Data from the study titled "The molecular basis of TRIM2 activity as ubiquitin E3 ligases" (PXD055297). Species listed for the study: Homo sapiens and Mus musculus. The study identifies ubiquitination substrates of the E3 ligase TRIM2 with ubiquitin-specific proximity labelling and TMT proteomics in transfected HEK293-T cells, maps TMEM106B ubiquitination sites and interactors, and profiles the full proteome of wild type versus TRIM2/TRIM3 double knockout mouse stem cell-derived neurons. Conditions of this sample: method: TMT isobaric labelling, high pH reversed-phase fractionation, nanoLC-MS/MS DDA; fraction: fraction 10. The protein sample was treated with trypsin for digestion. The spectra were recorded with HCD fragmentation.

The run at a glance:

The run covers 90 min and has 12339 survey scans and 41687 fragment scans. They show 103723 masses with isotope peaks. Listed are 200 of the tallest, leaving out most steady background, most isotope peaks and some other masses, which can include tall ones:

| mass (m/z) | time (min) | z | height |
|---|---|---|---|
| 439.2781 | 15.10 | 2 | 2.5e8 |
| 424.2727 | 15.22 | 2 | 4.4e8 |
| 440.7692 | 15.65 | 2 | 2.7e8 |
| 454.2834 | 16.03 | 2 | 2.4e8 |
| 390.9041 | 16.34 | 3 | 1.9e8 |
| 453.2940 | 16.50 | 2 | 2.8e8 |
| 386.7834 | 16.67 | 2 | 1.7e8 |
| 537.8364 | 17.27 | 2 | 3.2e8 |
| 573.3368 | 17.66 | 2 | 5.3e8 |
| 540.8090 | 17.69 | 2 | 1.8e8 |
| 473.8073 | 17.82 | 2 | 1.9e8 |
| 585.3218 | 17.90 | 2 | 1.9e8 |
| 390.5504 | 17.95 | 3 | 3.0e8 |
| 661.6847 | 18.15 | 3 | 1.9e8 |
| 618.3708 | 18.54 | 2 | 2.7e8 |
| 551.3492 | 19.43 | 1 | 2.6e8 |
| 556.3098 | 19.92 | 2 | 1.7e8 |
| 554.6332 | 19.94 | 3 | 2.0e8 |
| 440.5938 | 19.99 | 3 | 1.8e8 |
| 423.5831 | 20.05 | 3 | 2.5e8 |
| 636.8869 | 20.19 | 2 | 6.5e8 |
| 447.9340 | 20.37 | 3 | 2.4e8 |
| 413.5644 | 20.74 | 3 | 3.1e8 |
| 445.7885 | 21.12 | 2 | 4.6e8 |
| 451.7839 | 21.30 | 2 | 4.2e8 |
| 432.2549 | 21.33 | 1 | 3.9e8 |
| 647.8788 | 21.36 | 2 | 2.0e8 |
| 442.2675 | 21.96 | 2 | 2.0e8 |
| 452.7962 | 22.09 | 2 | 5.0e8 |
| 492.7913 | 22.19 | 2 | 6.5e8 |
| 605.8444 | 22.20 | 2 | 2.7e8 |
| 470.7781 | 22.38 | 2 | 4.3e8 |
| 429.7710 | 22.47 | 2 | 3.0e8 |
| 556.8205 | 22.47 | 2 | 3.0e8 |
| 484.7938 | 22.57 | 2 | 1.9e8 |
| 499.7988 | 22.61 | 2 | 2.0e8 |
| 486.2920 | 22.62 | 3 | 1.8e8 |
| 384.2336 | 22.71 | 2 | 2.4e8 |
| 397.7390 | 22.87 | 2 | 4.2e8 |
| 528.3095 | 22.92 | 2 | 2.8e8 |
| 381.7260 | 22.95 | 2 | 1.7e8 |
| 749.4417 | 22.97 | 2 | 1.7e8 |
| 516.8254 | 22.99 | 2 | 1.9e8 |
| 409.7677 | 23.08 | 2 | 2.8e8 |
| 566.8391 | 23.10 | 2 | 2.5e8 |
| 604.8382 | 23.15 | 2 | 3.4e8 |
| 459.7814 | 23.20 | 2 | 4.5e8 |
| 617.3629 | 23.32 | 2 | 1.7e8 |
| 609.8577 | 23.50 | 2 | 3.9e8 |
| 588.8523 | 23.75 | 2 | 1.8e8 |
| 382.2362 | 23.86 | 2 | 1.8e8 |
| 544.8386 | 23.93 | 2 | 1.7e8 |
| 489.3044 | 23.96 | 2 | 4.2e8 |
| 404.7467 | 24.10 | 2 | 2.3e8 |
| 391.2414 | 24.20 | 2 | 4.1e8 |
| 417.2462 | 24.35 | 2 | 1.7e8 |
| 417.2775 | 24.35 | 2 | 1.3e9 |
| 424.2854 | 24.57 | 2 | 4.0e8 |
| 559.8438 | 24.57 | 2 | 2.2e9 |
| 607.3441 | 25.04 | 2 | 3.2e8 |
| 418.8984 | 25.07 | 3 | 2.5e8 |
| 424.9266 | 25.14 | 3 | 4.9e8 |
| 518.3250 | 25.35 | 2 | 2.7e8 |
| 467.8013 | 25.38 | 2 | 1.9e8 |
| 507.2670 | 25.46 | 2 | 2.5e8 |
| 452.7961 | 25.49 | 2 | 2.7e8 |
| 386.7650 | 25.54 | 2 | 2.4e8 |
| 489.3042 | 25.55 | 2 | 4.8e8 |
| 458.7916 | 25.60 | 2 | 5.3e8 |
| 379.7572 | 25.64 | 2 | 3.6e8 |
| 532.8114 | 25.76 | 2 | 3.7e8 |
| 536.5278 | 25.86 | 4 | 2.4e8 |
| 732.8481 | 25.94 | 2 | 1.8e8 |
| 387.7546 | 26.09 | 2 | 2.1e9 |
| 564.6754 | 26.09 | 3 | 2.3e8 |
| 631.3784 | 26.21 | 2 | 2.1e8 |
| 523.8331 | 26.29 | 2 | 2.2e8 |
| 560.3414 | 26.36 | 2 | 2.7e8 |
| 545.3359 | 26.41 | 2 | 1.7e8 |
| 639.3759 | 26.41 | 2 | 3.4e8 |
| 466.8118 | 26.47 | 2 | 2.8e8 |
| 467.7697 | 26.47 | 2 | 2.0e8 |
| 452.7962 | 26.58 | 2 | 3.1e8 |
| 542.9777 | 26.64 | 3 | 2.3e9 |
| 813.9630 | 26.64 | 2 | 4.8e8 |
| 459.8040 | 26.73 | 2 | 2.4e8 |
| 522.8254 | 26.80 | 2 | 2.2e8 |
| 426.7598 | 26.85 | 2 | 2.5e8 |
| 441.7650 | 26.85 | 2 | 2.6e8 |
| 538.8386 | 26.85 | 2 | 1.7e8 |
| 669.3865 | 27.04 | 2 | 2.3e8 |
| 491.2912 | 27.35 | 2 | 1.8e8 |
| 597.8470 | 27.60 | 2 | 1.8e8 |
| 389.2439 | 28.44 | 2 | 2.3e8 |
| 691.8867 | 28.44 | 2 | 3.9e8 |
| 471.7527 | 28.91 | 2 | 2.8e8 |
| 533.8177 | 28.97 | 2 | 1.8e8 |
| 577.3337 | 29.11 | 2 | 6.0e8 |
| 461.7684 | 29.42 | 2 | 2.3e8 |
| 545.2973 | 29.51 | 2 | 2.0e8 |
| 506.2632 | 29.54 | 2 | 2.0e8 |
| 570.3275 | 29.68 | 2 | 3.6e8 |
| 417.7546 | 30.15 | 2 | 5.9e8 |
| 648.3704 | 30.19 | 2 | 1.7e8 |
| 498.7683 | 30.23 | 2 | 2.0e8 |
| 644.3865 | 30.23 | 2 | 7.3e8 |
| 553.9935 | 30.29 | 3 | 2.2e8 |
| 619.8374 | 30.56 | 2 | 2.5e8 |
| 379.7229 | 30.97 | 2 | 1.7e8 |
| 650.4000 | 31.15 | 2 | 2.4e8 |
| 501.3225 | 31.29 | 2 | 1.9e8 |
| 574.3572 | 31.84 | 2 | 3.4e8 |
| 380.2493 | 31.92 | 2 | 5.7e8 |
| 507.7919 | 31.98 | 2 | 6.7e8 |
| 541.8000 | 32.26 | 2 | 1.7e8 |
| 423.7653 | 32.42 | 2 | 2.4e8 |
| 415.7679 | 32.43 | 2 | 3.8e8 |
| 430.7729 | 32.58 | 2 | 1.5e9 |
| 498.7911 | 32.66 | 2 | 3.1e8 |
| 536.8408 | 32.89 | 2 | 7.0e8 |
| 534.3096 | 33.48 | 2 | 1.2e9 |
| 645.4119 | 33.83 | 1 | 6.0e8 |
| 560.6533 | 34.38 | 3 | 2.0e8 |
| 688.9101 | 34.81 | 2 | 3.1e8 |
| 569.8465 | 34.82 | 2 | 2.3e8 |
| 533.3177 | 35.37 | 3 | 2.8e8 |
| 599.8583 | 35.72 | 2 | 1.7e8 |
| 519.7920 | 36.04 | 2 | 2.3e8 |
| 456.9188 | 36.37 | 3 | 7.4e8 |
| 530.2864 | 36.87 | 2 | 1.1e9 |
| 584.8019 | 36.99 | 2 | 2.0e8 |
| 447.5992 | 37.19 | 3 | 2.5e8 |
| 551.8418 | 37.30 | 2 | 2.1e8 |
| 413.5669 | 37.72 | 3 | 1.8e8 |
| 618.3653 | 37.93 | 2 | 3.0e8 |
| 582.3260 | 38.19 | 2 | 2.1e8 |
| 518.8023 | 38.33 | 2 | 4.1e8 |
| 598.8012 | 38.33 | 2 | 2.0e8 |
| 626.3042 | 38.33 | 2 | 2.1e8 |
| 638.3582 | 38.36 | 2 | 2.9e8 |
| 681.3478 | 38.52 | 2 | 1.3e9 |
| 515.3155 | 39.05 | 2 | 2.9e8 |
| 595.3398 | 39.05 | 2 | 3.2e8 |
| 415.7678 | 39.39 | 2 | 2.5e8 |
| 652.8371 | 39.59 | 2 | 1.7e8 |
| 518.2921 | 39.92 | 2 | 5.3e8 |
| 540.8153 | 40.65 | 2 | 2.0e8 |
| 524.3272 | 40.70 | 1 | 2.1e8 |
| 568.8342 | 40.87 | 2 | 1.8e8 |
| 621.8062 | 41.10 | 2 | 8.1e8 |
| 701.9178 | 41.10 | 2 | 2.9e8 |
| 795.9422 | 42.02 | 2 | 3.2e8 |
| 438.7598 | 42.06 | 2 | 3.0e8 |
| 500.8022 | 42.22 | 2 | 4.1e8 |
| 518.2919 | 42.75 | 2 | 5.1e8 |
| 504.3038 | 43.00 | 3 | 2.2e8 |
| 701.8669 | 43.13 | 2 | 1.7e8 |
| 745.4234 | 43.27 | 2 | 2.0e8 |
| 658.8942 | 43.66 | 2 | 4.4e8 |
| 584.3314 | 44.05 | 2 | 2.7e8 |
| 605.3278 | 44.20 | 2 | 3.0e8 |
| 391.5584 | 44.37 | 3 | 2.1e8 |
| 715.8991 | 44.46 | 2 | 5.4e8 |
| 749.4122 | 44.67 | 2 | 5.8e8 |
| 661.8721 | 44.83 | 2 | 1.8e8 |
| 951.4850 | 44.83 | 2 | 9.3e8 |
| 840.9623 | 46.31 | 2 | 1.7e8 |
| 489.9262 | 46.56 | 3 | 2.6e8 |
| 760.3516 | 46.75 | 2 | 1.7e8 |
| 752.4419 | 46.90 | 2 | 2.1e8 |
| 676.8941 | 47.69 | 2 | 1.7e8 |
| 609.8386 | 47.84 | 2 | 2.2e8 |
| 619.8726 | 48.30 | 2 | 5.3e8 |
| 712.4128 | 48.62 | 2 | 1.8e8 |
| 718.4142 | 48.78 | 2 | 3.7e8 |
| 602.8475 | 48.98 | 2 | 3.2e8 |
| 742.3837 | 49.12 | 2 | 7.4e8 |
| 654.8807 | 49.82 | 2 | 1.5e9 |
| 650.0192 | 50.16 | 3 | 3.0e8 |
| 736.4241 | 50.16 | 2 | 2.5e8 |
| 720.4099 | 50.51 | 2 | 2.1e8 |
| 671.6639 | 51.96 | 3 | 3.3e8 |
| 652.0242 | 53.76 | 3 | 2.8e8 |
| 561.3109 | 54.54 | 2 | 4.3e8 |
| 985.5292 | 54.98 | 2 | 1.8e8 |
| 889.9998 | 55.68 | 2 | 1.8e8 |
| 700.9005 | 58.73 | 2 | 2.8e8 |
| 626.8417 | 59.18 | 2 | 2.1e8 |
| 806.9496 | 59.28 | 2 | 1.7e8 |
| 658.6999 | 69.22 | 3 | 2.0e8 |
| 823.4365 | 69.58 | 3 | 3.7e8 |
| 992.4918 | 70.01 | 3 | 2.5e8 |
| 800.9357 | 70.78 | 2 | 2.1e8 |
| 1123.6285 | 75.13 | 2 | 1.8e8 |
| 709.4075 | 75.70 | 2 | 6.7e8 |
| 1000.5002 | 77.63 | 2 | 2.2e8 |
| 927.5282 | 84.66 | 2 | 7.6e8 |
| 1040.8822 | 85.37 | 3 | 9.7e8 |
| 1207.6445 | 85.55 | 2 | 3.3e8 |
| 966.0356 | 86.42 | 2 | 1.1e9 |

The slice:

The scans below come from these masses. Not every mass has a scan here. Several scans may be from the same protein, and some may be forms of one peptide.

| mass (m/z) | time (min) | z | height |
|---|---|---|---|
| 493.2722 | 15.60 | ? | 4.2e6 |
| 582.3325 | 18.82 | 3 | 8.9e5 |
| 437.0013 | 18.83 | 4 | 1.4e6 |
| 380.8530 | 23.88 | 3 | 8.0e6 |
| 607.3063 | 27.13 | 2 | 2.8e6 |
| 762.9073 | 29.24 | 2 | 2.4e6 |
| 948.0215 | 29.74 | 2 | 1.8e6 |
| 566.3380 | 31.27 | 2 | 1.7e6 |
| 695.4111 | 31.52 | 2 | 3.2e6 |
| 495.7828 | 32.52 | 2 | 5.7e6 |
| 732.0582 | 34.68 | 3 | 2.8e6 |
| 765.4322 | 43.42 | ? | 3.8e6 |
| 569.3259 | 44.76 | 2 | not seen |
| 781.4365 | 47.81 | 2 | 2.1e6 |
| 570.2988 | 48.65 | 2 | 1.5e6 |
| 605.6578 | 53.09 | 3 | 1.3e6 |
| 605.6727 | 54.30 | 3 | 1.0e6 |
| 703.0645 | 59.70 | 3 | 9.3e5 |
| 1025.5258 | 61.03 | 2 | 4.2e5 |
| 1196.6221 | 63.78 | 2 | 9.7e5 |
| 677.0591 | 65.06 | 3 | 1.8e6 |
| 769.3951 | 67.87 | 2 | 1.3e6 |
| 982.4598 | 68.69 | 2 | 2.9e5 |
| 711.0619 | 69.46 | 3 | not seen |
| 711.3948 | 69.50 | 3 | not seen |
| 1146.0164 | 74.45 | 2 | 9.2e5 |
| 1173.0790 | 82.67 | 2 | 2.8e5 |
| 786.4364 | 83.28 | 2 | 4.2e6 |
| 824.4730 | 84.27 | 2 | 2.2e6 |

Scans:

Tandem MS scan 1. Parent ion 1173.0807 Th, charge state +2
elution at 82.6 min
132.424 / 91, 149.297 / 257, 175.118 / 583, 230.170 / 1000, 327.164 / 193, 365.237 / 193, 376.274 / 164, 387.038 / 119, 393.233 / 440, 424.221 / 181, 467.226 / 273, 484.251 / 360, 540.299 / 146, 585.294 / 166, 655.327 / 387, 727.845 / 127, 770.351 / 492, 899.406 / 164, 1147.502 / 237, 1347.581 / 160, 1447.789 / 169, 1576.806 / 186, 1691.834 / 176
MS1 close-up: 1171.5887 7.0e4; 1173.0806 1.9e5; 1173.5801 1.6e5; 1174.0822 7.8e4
Annotated peaks: y1 at 175.118; y4 at 484.251; y5 at 585.294; b1 at 393.233; b2 at 540.299; b3 at 655.327; b4 at 770.351; b5 at 899.406; b7 at 1147.502; y4-NH3 at 467.226; a1 at 365.237; whole tag at 230.170
Rank 1: (tmt)-YFDDEFTAQSITITPPDR
Match probability: 0.99
Also possible: -
Source protein: RAC-beta serine/threonine-protein kinase (Akt2, Q60823)

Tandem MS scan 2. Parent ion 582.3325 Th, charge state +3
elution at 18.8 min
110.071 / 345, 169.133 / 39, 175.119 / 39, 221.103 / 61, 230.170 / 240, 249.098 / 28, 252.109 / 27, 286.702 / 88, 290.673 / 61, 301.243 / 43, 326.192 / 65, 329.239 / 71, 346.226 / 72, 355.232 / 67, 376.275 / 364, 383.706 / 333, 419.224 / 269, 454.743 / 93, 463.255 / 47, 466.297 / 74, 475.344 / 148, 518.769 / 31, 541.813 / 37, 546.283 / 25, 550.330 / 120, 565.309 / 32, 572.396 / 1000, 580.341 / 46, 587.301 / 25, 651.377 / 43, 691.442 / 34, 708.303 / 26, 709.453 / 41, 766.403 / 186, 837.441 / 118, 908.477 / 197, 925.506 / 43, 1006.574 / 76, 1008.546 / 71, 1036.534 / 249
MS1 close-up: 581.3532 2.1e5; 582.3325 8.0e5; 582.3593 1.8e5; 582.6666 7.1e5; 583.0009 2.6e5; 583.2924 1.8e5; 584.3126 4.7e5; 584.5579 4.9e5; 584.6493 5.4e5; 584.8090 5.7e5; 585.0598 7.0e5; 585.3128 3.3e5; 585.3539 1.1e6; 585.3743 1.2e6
Annotated peaks: y1 at 376.275; y2 at 475.344; y3 at 572.396; y3++ at 286.702; y4 at 709.453; y4++ at 355.232; b1 at 329.239; b2 at 466.297; b3 at 580.341; b3++ at 290.673; b4 at 651.377; b4++ at 326.192; b5 at 766.403; b5++ at 383.706; b6 at 837.441; b6++ at 419.224; b7 at 908.477; b7++ at 454.743; b8 at 1036.534; b8++ at 518.769; b9++ at 587.301; y4-H2O at 691.442; a1 at 301.243; a8 at 1008.546; int HN at 252.109; immonium H at 110.071; whole tag at 230.170
Rank 1: (tmt)-VHNADAAQHPVK(tmt)
Match probability: 0.99
Also possible: -
Source protein: E3 ubiquitin-protein ligase RAD18 (Rad18, Q9QXK2)

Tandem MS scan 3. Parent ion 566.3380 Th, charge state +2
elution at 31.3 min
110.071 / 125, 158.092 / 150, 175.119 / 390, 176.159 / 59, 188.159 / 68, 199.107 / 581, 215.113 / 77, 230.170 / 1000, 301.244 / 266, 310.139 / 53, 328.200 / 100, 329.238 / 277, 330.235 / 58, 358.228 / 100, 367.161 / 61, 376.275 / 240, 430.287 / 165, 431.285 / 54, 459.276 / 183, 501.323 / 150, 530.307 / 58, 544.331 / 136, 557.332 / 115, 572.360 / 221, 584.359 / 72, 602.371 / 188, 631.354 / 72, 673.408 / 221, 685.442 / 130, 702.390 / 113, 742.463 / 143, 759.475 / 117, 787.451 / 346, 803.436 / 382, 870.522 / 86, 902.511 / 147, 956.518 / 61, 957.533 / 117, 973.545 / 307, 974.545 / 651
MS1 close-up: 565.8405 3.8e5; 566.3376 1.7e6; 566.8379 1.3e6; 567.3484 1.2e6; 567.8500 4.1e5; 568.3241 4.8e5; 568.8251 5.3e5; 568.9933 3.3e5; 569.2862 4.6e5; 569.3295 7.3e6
Annotated peaks: y1 at 175.119; y5 at 530.307; y6 at 631.354; y7 at 702.390; y8 at 803.436; b1 at 329.238; b2 at 430.287; b3 at 501.323; b4 at 602.371; b5 at 673.408; b6 at 787.451; y1-NH3 at 158.092; y2-NH3 at 215.113; y3-NH3 at 328.200; b4-H2O at 584.359; a1 at 301.244; precursor-H2O++ at 557.332; whole tag at 230.170
Rank 1: (tmt)-VTATANLGR
Match probability: 0.99
Also possible: -
Source protein: AP-3 complex subunit beta-2 (Ap3b2, Q9JME5)

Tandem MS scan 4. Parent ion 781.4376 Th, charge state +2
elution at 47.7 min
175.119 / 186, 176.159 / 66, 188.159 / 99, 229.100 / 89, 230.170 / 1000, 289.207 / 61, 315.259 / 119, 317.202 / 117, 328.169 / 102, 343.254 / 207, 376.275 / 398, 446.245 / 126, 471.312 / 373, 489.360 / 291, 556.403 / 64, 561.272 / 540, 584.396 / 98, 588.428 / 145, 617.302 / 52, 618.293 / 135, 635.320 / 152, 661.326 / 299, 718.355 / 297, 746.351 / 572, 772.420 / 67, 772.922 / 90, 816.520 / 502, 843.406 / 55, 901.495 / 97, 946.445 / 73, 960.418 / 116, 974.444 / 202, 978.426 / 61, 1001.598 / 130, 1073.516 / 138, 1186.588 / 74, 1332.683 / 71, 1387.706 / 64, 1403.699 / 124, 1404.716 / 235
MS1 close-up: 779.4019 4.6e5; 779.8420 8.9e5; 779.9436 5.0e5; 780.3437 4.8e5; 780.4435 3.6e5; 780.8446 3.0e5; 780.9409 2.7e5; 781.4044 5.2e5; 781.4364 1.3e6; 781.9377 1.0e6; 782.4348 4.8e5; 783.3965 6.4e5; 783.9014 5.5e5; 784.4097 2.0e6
Annotated peaks: y1 at 376.275; y2 at 489.360; y3 at 588.428; y5 at 816.520; y7 at 1001.598; b1 at 317.202; b2 at 446.245; b3 at 561.272; b4 at 618.293; b5 at 746.351; b6 at 843.406; b7 at 974.444; b8 at 1073.516; b9 at 1186.588; a1 at 289.207; a5 at 718.355; a7 at 946.445; precursor-NH3++ at 772.922; int PM at 229.100; int PMV at 328.169; whole tag at 230.170
Rank 1: (tmt)-SEDGQPMVLK(tmt)
Match probability: 0.99
Also possible: -
Source protein: Lysine-specific demethylase 3B (Kdm3b, Q6ZPY7)

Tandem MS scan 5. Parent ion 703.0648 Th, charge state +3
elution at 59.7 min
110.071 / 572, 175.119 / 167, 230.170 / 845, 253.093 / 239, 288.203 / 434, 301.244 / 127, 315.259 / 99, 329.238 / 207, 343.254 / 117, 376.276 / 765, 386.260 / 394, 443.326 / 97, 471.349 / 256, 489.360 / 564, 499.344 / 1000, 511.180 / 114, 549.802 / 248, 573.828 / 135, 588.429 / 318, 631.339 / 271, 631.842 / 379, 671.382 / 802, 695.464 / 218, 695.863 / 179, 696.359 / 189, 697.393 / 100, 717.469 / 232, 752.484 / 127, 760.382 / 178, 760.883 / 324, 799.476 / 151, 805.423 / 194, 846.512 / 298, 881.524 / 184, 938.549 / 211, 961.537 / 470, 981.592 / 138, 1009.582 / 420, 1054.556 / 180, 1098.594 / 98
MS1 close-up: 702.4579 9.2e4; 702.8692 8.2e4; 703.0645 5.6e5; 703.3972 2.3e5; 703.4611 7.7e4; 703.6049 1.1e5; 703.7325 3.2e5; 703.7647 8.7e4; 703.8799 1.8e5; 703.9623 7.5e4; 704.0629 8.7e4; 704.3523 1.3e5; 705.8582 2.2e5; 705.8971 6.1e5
Annotated peaks: y1 at 376.276; y2 at 489.360; y3 at 588.429; y4 at 717.469; y5 at 846.512; y6 at 961.537; y7 at 1098.594; y7++ at 549.802; b1 at 329.238; b2 at 386.260; b3 at 499.344; b5 at 695.464; b6 at 752.484; b7 at 881.524; b8 at 938.549; b9 at 1009.582; b10++ at 573.828; b11++ at 631.339; b12++ at 695.863; b13++ at 760.382; a1 at 301.244; a3 at 471.349; a9 at 981.592; precursor-NH3+++ at 697.393; int HD at 253.093; int HDEE at 511.180; immonium H at 110.071; whole tag at 230.170; b11++ isotope at 631.842; b12++ isotope at 696.359; b13++ isotope at 760.883
Rank 1: (tmt)-VGIPVGEGAHDEEVLK(tmt)
Match probability: 0.99
Also possible: -
Source protein: Lysine-specific demethylase 3B (Kdm3b, Q6ZPY7)

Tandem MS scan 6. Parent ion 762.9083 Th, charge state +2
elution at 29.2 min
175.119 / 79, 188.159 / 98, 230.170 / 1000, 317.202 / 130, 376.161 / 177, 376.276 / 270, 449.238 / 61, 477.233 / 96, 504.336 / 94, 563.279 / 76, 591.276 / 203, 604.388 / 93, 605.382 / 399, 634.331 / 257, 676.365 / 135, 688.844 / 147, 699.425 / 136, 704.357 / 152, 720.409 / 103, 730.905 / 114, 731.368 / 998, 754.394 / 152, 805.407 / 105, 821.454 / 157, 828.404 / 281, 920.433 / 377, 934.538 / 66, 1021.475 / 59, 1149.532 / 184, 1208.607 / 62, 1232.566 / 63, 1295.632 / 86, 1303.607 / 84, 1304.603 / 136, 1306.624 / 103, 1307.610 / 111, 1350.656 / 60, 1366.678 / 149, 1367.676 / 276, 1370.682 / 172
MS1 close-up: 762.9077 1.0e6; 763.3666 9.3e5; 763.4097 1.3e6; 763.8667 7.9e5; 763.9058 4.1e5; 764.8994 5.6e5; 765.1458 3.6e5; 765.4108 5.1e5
Annotated peaks: y1 at 376.276; y2 at 504.336; y3 at 605.382; y4 at 720.409; y5 at 821.454; y6 at 934.538; y8 at 1208.607; b1 at 317.202; b2 at 477.233; b3 at 591.276; b4 at 704.357; b5 at 805.407; b6 at 920.433; b7 at 1021.475; b8 at 1149.532; a2 at 449.238; a3 at 563.279; a4 at 676.365; precursor-NH3++ at 754.394; whole tag at 230.170
Rank 1: (tmt)-SC(cam)NLTDTQK(tmt)
Match probability: 0.99
Also possible: -
Source protein: Lysine-specific demethylase 3B (Kdm3b, Q6ZPY7)

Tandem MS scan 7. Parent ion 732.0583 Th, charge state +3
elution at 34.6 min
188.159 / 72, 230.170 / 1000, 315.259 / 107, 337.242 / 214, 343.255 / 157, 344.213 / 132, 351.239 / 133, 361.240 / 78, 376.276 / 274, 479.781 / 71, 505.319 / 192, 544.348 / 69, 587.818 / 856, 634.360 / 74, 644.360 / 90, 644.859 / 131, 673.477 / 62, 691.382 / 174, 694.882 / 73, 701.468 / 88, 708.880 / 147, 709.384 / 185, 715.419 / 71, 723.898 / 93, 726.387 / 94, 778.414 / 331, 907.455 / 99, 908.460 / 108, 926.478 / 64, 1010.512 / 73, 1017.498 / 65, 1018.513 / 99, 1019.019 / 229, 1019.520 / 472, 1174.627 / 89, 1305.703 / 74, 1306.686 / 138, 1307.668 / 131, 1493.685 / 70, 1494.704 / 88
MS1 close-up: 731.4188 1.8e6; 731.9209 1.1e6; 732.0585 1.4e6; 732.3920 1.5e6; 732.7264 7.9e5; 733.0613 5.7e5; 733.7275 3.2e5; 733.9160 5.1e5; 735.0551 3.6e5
Annotated peaks: y1 at 376.276; y2 at 505.319; y3 at 634.360; y4 at 691.382; y5 at 778.414; y6 at 907.455; y11 at 1493.685; b1 at 344.213; b2 at 701.468; b2++ at 351.239; b4++ at 479.781; b6 at 1174.627; b6++ at 587.818; b7++ at 644.360; b8++ at 708.880; a2 at 673.477; precursor-NH3+++ at 726.387; whole tag at 230.170; b7++ isotope at 644.859; b8++ isotope at 709.384; y6 isotope at 908.460
Rank 1: (tmt)-NK(tmt)PC(cam)TDLESGEEK(tmt)
Match probability: 0.99
Also possible: -
Source protein: N-acetylneuraminate (7)9-O-acetyltransferase (Casd1, Q7TN73)

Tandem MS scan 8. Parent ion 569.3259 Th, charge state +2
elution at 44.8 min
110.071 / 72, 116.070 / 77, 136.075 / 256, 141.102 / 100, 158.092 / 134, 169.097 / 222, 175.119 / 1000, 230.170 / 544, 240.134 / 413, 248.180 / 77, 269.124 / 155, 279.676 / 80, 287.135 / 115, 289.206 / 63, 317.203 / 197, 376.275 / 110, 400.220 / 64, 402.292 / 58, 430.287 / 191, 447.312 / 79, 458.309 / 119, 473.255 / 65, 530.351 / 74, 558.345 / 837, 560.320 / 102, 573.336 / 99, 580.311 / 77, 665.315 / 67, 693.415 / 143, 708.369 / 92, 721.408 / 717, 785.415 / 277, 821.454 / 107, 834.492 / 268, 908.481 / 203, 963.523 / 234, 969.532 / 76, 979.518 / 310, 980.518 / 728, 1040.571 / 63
Annotated peaks: y1 at 175.119; y4 at 580.311; y5 at 708.369; y6 at 821.454; b1 at 317.203; b2 at 430.287; b3 at 558.345; b4 at 721.408; b5 at 834.492; y1-NH3 at 158.092; y2-NH3 at 287.135; y3-NH3 at 400.220; a1 at 289.206; a2 at 402.292; a3 at 530.351; a4 at 693.415; precursor-H2O++ at 560.320; immonium Y at 136.075; whole tag at 230.170
Rank 1: (tmt)-SLQYLER
Match probability: 0.95
Also possible: -
Source protein: Paladin (Pald1, P70261) (or a close relative)

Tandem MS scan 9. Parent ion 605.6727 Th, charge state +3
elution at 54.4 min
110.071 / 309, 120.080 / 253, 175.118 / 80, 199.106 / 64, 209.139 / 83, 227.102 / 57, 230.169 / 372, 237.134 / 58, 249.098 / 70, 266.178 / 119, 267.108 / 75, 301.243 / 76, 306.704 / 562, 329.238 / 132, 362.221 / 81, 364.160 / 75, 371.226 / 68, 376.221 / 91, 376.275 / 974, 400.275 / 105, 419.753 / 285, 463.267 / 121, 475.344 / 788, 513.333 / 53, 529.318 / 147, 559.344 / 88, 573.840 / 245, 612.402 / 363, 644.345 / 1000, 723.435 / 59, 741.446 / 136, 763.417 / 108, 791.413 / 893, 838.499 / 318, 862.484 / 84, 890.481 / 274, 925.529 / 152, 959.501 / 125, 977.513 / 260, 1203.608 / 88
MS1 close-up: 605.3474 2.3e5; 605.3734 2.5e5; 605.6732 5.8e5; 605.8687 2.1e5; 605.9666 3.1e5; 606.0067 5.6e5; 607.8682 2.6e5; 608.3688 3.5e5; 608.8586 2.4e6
Annotated peaks: y1 at 376.275; y2 at 475.344; y3 at 612.402; y3++ at 306.704; y4 at 741.446; y4++ at 371.226; y5 at 838.499; y5++ at 419.753; y6 at 925.529; y6++ at 463.267; b1 at 329.238; b2 at 400.275; b3 at 529.318; b4 at 644.345; b5 at 791.413; b6 at 890.481; b7 at 977.513; b9 at 1203.608; y4-H2O at 723.435; y4-H2O++ at 362.221; b7-H2O at 959.501; a1 at 301.243; a5 at 763.417; a6 at 862.484; int PE-CO at 199.106; int HV-CO at 209.139; int PE at 227.102; int HV at 237.134; int EH-H2O at 249.098; int EH at 267.108; int PEH at 364.160; immonium H at 110.071; immonium F at 120.080; whole tag at 230.169
Rank 1: (tmt)-VAEDFVSPEHVK(tmt)
Match probability: 0.99
Also possible: -
Source protein: Lysine-specific demethylase 3B (Kdm3b, Q6ZPY7) (or a close relative)

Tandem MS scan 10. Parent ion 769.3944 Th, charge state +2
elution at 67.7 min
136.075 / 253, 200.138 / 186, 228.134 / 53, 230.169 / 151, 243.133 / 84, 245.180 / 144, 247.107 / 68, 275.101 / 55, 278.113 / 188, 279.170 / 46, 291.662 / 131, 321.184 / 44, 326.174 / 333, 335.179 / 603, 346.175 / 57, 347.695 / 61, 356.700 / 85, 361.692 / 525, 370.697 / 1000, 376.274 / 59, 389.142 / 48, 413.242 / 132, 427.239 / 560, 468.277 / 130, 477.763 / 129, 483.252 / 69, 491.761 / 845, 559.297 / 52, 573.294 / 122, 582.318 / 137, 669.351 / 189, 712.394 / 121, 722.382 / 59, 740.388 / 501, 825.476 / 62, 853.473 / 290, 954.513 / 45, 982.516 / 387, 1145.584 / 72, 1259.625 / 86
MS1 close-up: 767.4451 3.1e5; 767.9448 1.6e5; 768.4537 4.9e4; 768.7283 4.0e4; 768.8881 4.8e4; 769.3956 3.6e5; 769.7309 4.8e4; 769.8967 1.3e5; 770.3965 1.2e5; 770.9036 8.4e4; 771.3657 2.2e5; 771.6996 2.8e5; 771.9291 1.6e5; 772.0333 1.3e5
Annotated peaks: y2 at 279.170; b2 at 468.277; b3 at 582.318; b4 at 669.351; b5 at 740.388; b5++ at 370.697; b6 at 853.473; b6++ at 427.239; b7 at 982.516; b7++ at 491.761; b8 at 1145.584; b8++ at 573.294; b9 at 1259.625; b5-H2O at 722.382; b5-H2O++ at 361.692; b7-NH3++ at 483.252; a5 at 712.394; a6 at 825.476; int NI-CO at 200.138; int NI at 228.134; int LE at 243.133; int YN at 278.113; immonium Y at 136.075; whole tag at 230.169
Rank 1: (tmt)-THNSALEYNIF
Match probability: 0.99
Also possible: -
Source protein: Dihydropyrimidinase-related protein 2 (Dpysl2, O08553)

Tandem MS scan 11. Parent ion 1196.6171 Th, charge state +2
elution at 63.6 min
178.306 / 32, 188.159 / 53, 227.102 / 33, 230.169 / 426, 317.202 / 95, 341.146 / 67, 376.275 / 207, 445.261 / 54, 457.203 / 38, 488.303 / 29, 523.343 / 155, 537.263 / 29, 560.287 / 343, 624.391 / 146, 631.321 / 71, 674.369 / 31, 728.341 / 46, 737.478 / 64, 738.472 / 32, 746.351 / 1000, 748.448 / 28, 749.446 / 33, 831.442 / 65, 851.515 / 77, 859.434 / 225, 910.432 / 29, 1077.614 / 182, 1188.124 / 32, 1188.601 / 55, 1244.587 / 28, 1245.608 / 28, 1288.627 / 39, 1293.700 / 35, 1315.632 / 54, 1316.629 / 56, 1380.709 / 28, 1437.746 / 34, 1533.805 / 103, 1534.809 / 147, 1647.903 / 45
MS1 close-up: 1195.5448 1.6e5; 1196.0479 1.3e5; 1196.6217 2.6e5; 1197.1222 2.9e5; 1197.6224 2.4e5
Annotated peaks: y1 at 376.275; y2 at 523.343; y3 at 624.391; y4 at 737.478; y5 at 851.515; y7 at 1077.614; y13 at 1533.805; b1 at 317.202; b2 at 445.261; b3 at 560.287; b4 at 631.321; b5 at 746.351; b6 at 859.434; b11 at 1244.587; b12 at 1315.632; b5-H2O at 728.341; a6 at 831.442; int PE at 227.102; int PEN at 341.146; int PGSSGA at 457.203; whole tag at 230.169; b12 isotope at 1316.629; y13 isotope at 1534.809
Rank 1: (tmt)-SQDADLPGSSGAPENLTFK(tmt)
Match probability: 0.99
Also possible: -
Source protein: Afadin (Afdn, Q9QZQ1)

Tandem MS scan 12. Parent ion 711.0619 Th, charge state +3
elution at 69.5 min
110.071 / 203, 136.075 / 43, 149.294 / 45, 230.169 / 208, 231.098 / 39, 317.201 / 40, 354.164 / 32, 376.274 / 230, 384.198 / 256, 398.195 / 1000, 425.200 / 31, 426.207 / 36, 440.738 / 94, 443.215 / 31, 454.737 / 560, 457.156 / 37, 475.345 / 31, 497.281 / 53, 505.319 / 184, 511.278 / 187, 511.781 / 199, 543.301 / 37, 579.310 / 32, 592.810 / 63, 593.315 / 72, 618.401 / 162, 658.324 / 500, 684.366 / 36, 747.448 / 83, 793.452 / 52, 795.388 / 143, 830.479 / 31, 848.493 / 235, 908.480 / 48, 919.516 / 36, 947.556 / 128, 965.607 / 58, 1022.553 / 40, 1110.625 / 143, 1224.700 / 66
Annotated peaks: y1 at 376.274; y2 at 505.319; y3 at 618.401; y4 at 747.448; y5 at 848.493; y6 at 947.556; y7 at 1110.625; b1 at 317.201; b3 at 543.301; b4 at 658.324; b5 at 795.388; b5++ at 398.195; b6 at 908.480; b6++ at 454.737; b7++ at 511.278; b8++ at 592.810; y5-H2O at 830.479; int TE at 231.098; immonium H at 110.071; immonium Y at 136.075; whole tag at 230.169; b7++ isotope at 511.781; b8++ isotope at 593.315
Rank 1: (tmt)-SPEDHLIYVTELEK(tmt)
Match probability: 0.99
Also possible: -
Source protein: Teashirt homolog 1 (Tshz1, Q5DTH5)

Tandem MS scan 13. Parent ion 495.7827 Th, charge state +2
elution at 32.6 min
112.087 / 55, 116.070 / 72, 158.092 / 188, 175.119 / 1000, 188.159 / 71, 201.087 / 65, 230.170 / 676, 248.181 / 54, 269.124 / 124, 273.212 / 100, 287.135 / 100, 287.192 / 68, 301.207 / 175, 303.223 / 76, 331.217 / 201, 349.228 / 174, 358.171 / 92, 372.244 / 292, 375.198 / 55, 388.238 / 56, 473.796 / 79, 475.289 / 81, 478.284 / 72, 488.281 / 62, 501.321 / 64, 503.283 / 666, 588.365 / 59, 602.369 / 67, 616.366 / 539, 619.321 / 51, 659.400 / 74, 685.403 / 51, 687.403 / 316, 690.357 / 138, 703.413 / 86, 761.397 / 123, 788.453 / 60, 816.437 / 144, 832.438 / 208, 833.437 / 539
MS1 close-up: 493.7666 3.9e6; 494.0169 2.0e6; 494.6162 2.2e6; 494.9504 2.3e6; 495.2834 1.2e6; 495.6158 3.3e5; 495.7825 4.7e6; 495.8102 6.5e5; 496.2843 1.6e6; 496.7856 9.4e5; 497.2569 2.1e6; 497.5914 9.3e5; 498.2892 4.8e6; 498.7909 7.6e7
Annotated peaks: y1 at 175.119; y3 at 375.198; y4 at 488.281; y5 at 619.321; y6 at 690.357; b1 at 301.207; b2 at 372.244; b3 at 503.283; b4 at 616.366; b5 at 687.403; y1-NH3 at 158.092; y2-NH3 at 287.135; y3-NH3 at 358.171; a1 at 273.212; a3 at 475.289; int AE at 201.087; immonium R-NH3 at 112.087; whole tag at 230.170
Rank 1: (tmt)-AAMLAER
Match probability: 0.99
Also possible: -
Source protein: Dynamin-3 (Dnm3, Q8BZ98)

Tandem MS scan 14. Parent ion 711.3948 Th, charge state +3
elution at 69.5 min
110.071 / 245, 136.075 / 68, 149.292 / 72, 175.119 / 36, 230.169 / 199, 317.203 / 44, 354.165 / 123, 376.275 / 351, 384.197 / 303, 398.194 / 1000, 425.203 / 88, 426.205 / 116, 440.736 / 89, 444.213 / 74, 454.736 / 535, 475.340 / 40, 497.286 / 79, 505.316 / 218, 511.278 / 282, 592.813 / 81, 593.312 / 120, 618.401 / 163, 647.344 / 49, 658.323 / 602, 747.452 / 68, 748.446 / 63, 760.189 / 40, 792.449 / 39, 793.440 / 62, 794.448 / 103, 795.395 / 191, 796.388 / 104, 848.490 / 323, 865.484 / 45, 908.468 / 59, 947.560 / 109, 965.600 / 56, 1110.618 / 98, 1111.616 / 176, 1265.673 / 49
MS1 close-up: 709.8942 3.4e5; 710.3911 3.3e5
Annotated peaks: y1 at 376.275; y2 at 505.316; y3 at 618.401; y4 at 747.452; y5 at 848.490; y6 at 947.560; y7 at 1110.618; b1 at 317.203; b4 at 658.323; b5++ at 398.194; b6 at 908.468; b6++ at 454.736; b7++ at 511.278; b8++ at 592.813; b9-H2O at 1265.673; immonium H at 110.071; immonium Y at 136.075; whole tag at 230.169; b8++ isotope at 593.312; y7 isotope at 1111.616
Rank 1: (tmt)-SPEDHLIYVTELEK(tmt) selected as M+1
Match probability: 0.99
Also possible: -
Source protein: Teashirt homolog 1 (Tshz1, Q5DTH5)

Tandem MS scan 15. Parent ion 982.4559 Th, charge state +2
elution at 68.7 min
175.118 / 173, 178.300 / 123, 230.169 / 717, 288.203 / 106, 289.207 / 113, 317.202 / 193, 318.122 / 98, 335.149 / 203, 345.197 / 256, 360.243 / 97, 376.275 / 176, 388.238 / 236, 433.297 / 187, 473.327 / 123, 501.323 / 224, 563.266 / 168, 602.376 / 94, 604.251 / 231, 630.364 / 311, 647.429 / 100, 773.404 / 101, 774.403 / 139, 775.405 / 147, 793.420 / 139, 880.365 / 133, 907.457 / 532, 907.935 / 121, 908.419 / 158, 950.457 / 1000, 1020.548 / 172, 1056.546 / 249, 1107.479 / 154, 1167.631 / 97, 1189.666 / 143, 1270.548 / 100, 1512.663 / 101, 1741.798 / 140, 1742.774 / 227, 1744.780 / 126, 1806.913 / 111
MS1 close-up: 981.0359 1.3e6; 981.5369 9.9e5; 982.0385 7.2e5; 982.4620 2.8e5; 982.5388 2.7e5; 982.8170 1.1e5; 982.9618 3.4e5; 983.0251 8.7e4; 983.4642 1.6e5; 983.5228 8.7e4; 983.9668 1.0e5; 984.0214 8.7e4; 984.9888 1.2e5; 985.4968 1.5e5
Annotated peaks: y1 at 175.118; y2 at 335.149; b1 at 317.202; b2 at 388.238; b3 at 501.323; b4 at 630.364; b5 at 793.420; b7 at 1020.548; b8 at 1167.631; y2-NH3 at 318.122; y5-CH4SO at 604.251; y7-CH4SO at 880.365; y9-CH4SO at 1107.479; y10-CH4SO at 1270.548; a1 at 289.207; a2 at 360.243; a3 at 473.327; precursor-CH4SO++ at 950.457; whole tag at 230.169
Rank 1: (tmt)-SALEYNIFEGM(ox)EC(cam)R
Match probability: 0.99
Also possible: -
Source protein: Dihydropyrimidinase-related protein 2 (Dpysl2, O08553)

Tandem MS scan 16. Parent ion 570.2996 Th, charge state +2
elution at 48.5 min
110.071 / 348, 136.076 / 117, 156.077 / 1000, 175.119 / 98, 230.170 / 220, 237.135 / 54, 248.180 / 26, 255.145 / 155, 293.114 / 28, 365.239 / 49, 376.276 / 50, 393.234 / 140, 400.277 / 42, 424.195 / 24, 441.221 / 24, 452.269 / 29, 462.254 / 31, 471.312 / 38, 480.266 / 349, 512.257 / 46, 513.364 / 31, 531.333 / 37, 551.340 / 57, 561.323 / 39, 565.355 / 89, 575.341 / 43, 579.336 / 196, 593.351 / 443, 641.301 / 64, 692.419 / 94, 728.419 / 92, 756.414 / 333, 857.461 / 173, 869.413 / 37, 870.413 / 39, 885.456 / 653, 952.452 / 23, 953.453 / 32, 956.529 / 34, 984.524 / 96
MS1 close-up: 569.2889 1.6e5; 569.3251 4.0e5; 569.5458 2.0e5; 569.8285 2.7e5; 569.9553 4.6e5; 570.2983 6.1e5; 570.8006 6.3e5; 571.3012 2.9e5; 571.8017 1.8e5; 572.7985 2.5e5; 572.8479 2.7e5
Annotated peaks: y1 at 156.077; y2 at 255.145; b1 at 393.234; b2 at 480.266; b3 at 593.351; b4 at 756.414; b5 at 885.456; b6 at 984.524; y2-H2O at 237.135; b2-H2O at 462.254; b3-H2O at 575.341; a1 at 365.239; a2 at 452.269; a3 at 565.355; a4 at 728.419; a5 at 857.461; a6 at 956.529; int YE at 293.114; immonium H at 110.071; immonium Y at 136.076; whole tag at 230.170
Rank 1: (tmt)-YSLYEVH
Match probability: 0.99
Also possible: -
Source protein: Afadin (Afdn, Q9QZQ1)

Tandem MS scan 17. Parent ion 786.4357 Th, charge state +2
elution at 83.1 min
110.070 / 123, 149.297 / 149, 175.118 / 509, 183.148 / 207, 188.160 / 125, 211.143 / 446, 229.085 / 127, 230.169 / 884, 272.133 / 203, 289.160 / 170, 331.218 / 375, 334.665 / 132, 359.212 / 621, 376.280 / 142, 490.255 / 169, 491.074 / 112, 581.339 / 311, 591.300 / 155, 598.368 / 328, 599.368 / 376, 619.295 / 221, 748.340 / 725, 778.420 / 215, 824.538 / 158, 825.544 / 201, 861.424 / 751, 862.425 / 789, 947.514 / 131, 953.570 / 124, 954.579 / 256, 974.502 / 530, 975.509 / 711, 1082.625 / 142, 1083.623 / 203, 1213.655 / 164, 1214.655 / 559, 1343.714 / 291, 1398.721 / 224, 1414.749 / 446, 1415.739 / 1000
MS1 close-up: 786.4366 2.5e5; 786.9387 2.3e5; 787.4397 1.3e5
Annotated peaks: y1 at 175.118; y2 at 289.160; y5 at 598.368; y7 at 824.538; y8 at 953.570; y9 at 1082.625; y10 at 1213.655; b1 at 359.212; b2 at 490.255; b3 at 619.295; b4 at 748.340; b5 at 861.424; b6 at 974.502; y2-NH3 at 272.133; y5-NH3 at 581.339; a1 at 331.218; a3 at 591.300; int IP-CO at 183.148; int IP at 211.143; whole tag at 230.169; b5 isotope at 862.425
Rank 1: (tmt)-EMEELIPLVNR
Match probability: 0.99
Also possible: -
Source protein: Dynamin-3 (Dnm3, Q8BZ98)

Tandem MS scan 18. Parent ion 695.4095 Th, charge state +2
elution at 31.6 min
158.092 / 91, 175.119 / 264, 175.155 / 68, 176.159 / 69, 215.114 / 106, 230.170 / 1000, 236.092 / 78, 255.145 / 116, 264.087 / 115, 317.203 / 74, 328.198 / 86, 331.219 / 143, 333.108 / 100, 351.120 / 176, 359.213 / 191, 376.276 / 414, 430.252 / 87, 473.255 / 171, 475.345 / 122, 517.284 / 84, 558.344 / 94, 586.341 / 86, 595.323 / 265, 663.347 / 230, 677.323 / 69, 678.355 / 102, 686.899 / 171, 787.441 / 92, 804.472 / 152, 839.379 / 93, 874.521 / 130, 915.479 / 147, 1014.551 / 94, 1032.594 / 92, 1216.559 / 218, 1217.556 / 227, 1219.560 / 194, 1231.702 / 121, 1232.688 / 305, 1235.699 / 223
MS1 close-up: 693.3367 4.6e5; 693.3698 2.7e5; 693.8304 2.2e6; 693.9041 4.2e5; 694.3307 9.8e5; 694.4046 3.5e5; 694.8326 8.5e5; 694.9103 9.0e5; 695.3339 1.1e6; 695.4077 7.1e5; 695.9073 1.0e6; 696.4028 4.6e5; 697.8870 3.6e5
Annotated peaks: y1 at 376.276; y2 at 475.345; y5 at 804.472; b1 at 359.213; b2 at 473.255; b3 at 586.341; b6 at 915.479; b7 at 1014.551; a1 at 331.219; a3 at 558.344; precursor-NH3++ at 686.899; whole tag at 230.170
Rank 1: (tmt)-ENLSNQVK(tmt)
Match probability: 0.99
Also possible: -
Source protein: Nuclear protein MDM1 (Mdm1, Q9D067)

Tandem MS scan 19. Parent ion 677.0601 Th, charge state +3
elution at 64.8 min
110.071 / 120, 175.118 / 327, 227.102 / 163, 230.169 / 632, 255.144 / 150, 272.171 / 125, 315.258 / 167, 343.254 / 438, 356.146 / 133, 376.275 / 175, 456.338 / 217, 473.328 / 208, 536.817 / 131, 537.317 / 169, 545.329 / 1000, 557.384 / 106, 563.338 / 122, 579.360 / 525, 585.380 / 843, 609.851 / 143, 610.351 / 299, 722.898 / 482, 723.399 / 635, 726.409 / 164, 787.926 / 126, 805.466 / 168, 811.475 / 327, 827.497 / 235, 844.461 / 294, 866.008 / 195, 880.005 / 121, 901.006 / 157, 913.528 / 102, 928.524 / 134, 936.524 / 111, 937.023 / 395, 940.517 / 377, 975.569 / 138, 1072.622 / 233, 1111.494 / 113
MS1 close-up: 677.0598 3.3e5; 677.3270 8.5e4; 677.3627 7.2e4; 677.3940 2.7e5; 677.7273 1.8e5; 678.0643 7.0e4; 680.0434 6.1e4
Annotated peaks: y1 at 175.118; y2 at 272.171; y5 at 579.360; y10++ at 545.329; y11++ at 609.851; y13++ at 722.898; b1 at 343.254; b2 at 456.338; b3 at 585.380; b5 at 811.475; b6 at 940.517; y2-NH3 at 255.144; y7-NH3 at 805.466; y9-NH3 at 975.569; y10-NH3 at 1072.622; y10-NH3++ at 536.817; a1 at 315.258; a3 at 557.384; int EP at 227.102; int EPE at 356.146; whole tag at 230.169; y10-NH3++ isotope at 537.317; y13++ isotope at 723.399
Rank 1: (tmt)-LLEPEEPGLSRPPLPR
Match probability: 0.99
Also possible: -
Source protein: Afadin (Afdn, Q9QZQ1)

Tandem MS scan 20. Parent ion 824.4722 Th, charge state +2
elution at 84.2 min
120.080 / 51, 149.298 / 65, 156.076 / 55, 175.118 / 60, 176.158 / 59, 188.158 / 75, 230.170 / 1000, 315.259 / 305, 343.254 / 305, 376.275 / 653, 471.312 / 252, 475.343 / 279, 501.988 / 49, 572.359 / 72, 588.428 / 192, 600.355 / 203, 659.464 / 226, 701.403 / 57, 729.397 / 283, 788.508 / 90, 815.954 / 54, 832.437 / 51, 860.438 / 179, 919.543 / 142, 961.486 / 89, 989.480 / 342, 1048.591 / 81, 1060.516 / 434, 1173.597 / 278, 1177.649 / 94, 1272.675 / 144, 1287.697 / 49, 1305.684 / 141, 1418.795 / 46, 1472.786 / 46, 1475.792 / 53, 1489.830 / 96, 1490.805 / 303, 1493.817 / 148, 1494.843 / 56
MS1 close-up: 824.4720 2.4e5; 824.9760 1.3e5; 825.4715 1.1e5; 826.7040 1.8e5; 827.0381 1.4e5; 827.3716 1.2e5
Annotated peaks: y1 at 376.275; y2 at 475.343; y3 at 588.428; y4 at 659.464; y5 at 788.508; y6 at 919.543; y7 at 1048.591; y9 at 1305.684; b1 at 343.254; b2 at 471.312; b3 at 600.355; b4 at 729.397; b5 at 860.438; b6 at 989.480; b7 at 1060.516; b8 at 1173.597; b9 at 1272.675; a1 at 315.259; a3 at 572.359; a4 at 701.403; a5 at 832.437; a6 at 961.486; precursor-NH3++ at 815.954; whole tag at 230.170
Rank 1: (tmt)-IQEEMEALVK(tmt)
Match probability: 0.99
Also possible: -
Source protein: Dihydropyrimidinase-related protein 2 (Dpysl2, O08553)

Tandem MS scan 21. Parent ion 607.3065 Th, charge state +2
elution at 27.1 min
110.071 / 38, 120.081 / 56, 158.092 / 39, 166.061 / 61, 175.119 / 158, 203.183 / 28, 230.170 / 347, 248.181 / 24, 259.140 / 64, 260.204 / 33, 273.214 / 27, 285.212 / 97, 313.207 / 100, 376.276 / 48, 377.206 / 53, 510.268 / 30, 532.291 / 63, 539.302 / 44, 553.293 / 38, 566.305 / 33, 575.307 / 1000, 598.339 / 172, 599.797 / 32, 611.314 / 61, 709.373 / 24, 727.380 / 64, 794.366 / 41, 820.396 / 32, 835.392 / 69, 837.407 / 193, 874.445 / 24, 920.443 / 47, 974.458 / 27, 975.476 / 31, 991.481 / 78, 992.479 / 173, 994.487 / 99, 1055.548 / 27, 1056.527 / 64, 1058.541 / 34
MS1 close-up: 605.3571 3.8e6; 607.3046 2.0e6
Annotated peaks: y1 at 175.119; y4 at 510.268; y5 at 611.314; y7 at 837.407; b1 at 377.206; y1-NH3 at 158.092; y2-NH3 at 259.140; b3-CH4SO at 539.302; b5-CH4SO at 727.380; b6-CH4SO at 874.445; b6-H2O at 920.443; a3 at 575.307; immonium F at 120.081; whole tag at 230.170
Rank 1: (tmt)-M(ox)PETSFTR
Match probability: 0.99
Also possible: -
Source protein: Afadin (Afdn, Q9QZQ1)

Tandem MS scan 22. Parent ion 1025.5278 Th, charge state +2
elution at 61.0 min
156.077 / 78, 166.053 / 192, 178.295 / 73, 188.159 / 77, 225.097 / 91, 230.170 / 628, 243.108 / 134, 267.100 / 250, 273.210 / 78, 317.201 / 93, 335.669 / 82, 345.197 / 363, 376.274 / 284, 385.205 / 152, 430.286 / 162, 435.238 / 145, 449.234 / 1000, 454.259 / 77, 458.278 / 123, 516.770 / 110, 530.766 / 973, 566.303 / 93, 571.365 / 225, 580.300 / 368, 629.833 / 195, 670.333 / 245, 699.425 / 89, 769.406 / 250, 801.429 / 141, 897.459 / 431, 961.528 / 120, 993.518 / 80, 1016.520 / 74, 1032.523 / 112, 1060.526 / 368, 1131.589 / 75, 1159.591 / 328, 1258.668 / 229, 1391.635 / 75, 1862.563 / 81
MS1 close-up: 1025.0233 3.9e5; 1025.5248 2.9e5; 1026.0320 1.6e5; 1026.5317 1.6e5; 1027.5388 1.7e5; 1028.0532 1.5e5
Annotated peaks: y1 at 166.053; y2 at 267.100; b1 at 317.201; b2 at 454.259; b4 at 670.333; b5 at 769.406; b6 at 897.459; b7 at 1060.526; b8 at 1159.591; b8++ at 580.300; b9 at 1258.668; b9++ at 629.833; a7 at 1032.523; a8 at 1131.589; precursor-H2O++ at 1016.520; whole tag at 230.170
Rank 1: (tmt)-SHSEVQYVVLQNVATM(ox)
Match probability: 0.99
Also possible: -
Source protein: AP-3 complex subunit beta-2 (Ap3b2, Q9JME5)

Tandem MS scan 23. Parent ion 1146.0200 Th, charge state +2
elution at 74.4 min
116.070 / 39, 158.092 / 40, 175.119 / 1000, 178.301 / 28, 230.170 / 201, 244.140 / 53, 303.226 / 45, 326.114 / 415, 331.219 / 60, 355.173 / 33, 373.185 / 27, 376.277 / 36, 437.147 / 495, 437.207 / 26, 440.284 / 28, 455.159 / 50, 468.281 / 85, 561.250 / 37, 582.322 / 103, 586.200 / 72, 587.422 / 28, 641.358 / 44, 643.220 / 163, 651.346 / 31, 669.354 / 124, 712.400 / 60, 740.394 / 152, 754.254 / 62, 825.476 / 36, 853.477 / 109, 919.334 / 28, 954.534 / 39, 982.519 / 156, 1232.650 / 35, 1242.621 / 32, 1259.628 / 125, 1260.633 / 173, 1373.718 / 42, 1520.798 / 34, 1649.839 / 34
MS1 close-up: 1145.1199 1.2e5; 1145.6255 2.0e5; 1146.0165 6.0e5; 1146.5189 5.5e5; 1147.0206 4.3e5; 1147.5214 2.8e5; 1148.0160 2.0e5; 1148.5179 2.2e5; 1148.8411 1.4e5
Compared with scan 10, this peptide measures about 753.25 Da heavier. The peaks in common include that scan's b2, b3, b4, b5, b6, b7 and b9.
Annotated peaks: y1 at 175.119; y2 at 326.114; y3 at 455.159; y4 at 586.200; y5 at 643.220; y7 at 919.334; b1 at 331.219; b2 at 468.281; b3 at 582.322; b4 at 669.354; b5 at 740.394; b6 at 853.477; b7 at 982.519; b9 at 1259.628; y1-NH3 at 158.092; y3-H2O at 437.147; y6-H2O at 754.254; b4-H2O at 651.346; a1 at 303.226; a2 at 440.284; a4 at 641.358; a5 at 712.400; whole tag at 230.170; b9 isotope at 1260.633
Rank 1: (tmt)-THNSALEYNIFEGMEC(triox)R
Match probability: 0.90
Also possible: -
Source protein: Dihydropyrimidinase-related protein 2 (Dpysl2, O08553)

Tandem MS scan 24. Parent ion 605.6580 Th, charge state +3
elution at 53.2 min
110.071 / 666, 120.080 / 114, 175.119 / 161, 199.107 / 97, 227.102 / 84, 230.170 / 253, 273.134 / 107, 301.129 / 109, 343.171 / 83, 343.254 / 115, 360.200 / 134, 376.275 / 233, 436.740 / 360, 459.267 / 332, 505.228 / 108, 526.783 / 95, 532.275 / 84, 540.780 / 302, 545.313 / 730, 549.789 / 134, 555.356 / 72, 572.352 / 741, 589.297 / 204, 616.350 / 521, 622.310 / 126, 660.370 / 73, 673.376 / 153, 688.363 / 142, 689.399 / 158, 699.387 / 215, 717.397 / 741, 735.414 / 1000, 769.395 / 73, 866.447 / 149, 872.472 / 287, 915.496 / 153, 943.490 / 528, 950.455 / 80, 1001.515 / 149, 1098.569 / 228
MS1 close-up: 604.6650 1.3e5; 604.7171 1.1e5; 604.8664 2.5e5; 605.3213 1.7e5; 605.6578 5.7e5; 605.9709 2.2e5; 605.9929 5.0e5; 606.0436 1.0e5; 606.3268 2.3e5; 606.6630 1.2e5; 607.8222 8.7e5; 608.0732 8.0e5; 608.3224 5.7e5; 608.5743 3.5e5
Annotated peaks: y1 at 175.119; y3 at 360.200; y4 at 459.267; y5 at 572.352; y6 at 735.414; y7 at 872.472; y7++ at 436.740; y8 at 1001.515; y9 at 1098.569; y9++ at 549.789; b1 at 343.254; b3 at 545.313; b4 at 616.350; b5 at 717.397; b7 at 943.490; b8++ at 540.780; b9++ at 622.310; y3-NH3 at 343.171; b5-H2O at 699.387; a5 at 689.399; a7 at 915.496; int TP at 199.107; int PE at 227.102; int HY-CO at 273.134; int HY at 301.129; immonium H at 110.071; whole tag at 230.170
Rank 1: (tmt)-LSDATPEHYLVQGR
Match probability: 0.99
Also possible: -
Source protein: Paladin (Pald1, P70261)

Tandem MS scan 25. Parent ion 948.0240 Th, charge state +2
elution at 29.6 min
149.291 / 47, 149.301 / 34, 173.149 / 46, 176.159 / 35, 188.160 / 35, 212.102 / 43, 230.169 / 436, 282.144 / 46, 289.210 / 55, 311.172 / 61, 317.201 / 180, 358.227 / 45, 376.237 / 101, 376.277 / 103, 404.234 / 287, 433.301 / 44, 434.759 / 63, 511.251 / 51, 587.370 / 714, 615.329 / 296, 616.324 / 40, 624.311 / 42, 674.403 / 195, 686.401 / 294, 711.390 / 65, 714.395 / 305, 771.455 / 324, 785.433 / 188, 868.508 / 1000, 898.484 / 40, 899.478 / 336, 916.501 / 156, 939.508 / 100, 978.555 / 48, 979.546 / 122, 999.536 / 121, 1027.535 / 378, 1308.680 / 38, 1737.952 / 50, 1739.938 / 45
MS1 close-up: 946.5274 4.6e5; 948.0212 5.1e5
Annotated peaks: y1 at 376.277; y2 at 433.301; y4 at 587.370; y5 at 674.403; y6 at 771.455; y7 at 868.508; y7++ at 434.759; b1 at 317.201; b2 at 404.234; b4 at 615.329; b5 at 714.395; b6 at 785.433; b7 at 899.478; b8 at 1027.535; b11 at 1308.680; y8-H2O at 978.555; y8-NH3 at 979.546; a1 at 289.210; a2 at 376.237; a5 at 686.401; a8 at 999.536; precursor-NH3++ at 939.508; int PN at 212.102; int PPS at 282.144; int PNV at 311.172; int PNVANQ at 624.311; whole tag at 230.169
Rank 1: (tmt)-SSPNVANQPPSPGGK(tmt)
Match probability: 0.99
Also possible: -
Source protein: Afadin (Afdn, Q9QZQ1)

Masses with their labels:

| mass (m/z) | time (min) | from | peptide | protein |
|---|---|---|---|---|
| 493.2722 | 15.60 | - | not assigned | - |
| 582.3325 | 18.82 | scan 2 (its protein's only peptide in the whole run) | (tmt)-VHNADAAQHPVK(tmt) | Rad18 (rests on one peptide) |
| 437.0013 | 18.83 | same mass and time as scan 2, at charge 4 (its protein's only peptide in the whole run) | (tmt)-VHNADAAQHPVK(tmt) | Rad18 (rests on one peptide) |
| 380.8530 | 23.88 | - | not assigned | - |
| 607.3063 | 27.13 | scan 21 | (tmt)-M(ox)PETSFTR | Afdn |
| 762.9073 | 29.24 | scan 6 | (tmt)-SC(cam)NLTDTQK(tmt) | Kdm3b |
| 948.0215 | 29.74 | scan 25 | (tmt)-SSPNVANQPPSPGGK(tmt) | Afdn |
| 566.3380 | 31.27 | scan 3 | (tmt)-VTATANLGR | Ap3b2 |
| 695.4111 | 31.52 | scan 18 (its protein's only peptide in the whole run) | (tmt)-ENLSNQVK(tmt) | Mdm1 (rests on one peptide) |
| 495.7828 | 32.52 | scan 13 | (tmt)-AAMLAER | Dnm3 |
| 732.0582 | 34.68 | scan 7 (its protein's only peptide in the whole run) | (tmt)-NK(tmt)PC(cam)TDLESGEEK(tmt) | Casd1 (rests on one peptide) |
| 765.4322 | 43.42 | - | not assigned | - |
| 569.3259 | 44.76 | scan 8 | (tmt)-SLQYLER | Pald1 (or a close relative) |
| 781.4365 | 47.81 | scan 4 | (tmt)-SEDGQPMVLK(tmt) | Kdm3b |
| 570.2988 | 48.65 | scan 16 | (tmt)-YSLYEVH | Afdn |
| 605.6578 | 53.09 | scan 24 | (tmt)-LSDATPEHYLVQGR | Pald1 |
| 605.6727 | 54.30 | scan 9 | (tmt)-VAEDFVSPEHVK(tmt) | Kdm3b (or a close relative) |
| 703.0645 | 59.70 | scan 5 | (tmt)-VGIPVGEGAHDEEVLK(tmt) | Kdm3b |
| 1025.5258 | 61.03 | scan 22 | (tmt)-SHSEVQYVVLQNVATM(ox) | Ap3b2 |
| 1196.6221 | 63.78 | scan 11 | (tmt)-SQDADLPGSSGAPENLTFK(tmt) | Afdn |
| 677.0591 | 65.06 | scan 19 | (tmt)-LLEPEEPGLSRPPLPR | Afdn |
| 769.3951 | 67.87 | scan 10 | (tmt)-THNSALEYNIF | Dpysl2 |
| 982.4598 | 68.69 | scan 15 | (tmt)-SALEYNIFEGM(ox)EC(cam)R | Dpysl2 |
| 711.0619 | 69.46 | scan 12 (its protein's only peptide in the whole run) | (tmt)-SPEDHLIYVTELEK(tmt) | Tshz1 (rests on one peptide) |
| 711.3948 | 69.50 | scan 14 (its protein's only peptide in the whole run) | (tmt)-SPEDHLIYVTELEK(tmt) selected as M+1 | Tshz1 (rests on one peptide) |
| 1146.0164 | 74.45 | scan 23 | (tmt)-THNSALEYNIFEGMEC(triox)R | Dpysl2 |
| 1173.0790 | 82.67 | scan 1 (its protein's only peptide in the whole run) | (tmt)-YFDDEFTAQSITITPPDR | Akt2 (rests on one peptide) |
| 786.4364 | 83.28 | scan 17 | (tmt)-EMEELIPLVNR | Dnm3 |
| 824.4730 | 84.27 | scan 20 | (tmt)-IQEEMEALVK(tmt) | Dpysl2 |

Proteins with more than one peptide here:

- Scans 3 and 22: 2 peptides of AP-3 complex subunit beta-2 (Ap3b2, Q9JME5). These scans cover residues 350-365 and 1015-1023 of its 1082 residues.
- Scans 4, 5, 6 and 9: 4 peptides of Lysine-specific demethylase 3B (Kdm3b, Q6ZPY7). These scans cover residues 1357-1365, 1476-1485, 1574-1589 and 1701-1712 of its 1762 residues. 1 of the peptides could also come from a close relative.
- Scans 8 and 24: 2 peptides of Paladin (Pald1, P70261). These scans cover residues 88-101 and 774-780 of its 859 residues. 1 of the peptides could also come from a close relative.
- Scans 10, 15, 20 and 23: 4 peptides of Dihydropyrimidinase-related protein 2 (Dpysl2, O08553). These scans cover residues 148-157 and 424-440 of its 572 residues.
- Scans 11, 16, 19, 21 and 25: 5 peptides of Afadin (Afdn, Q9QZQ1). These scans cover residues 91-97, 206-213, 1172-1186, 1673-1688 and 1770-1788 of its 1820 residues.
- Scans 13 and 17: 2 peptides of Dynamin-3 (Dnm3, Q8BZ98). These scans cover residues 5-15 and 250-256 of its 863 residues.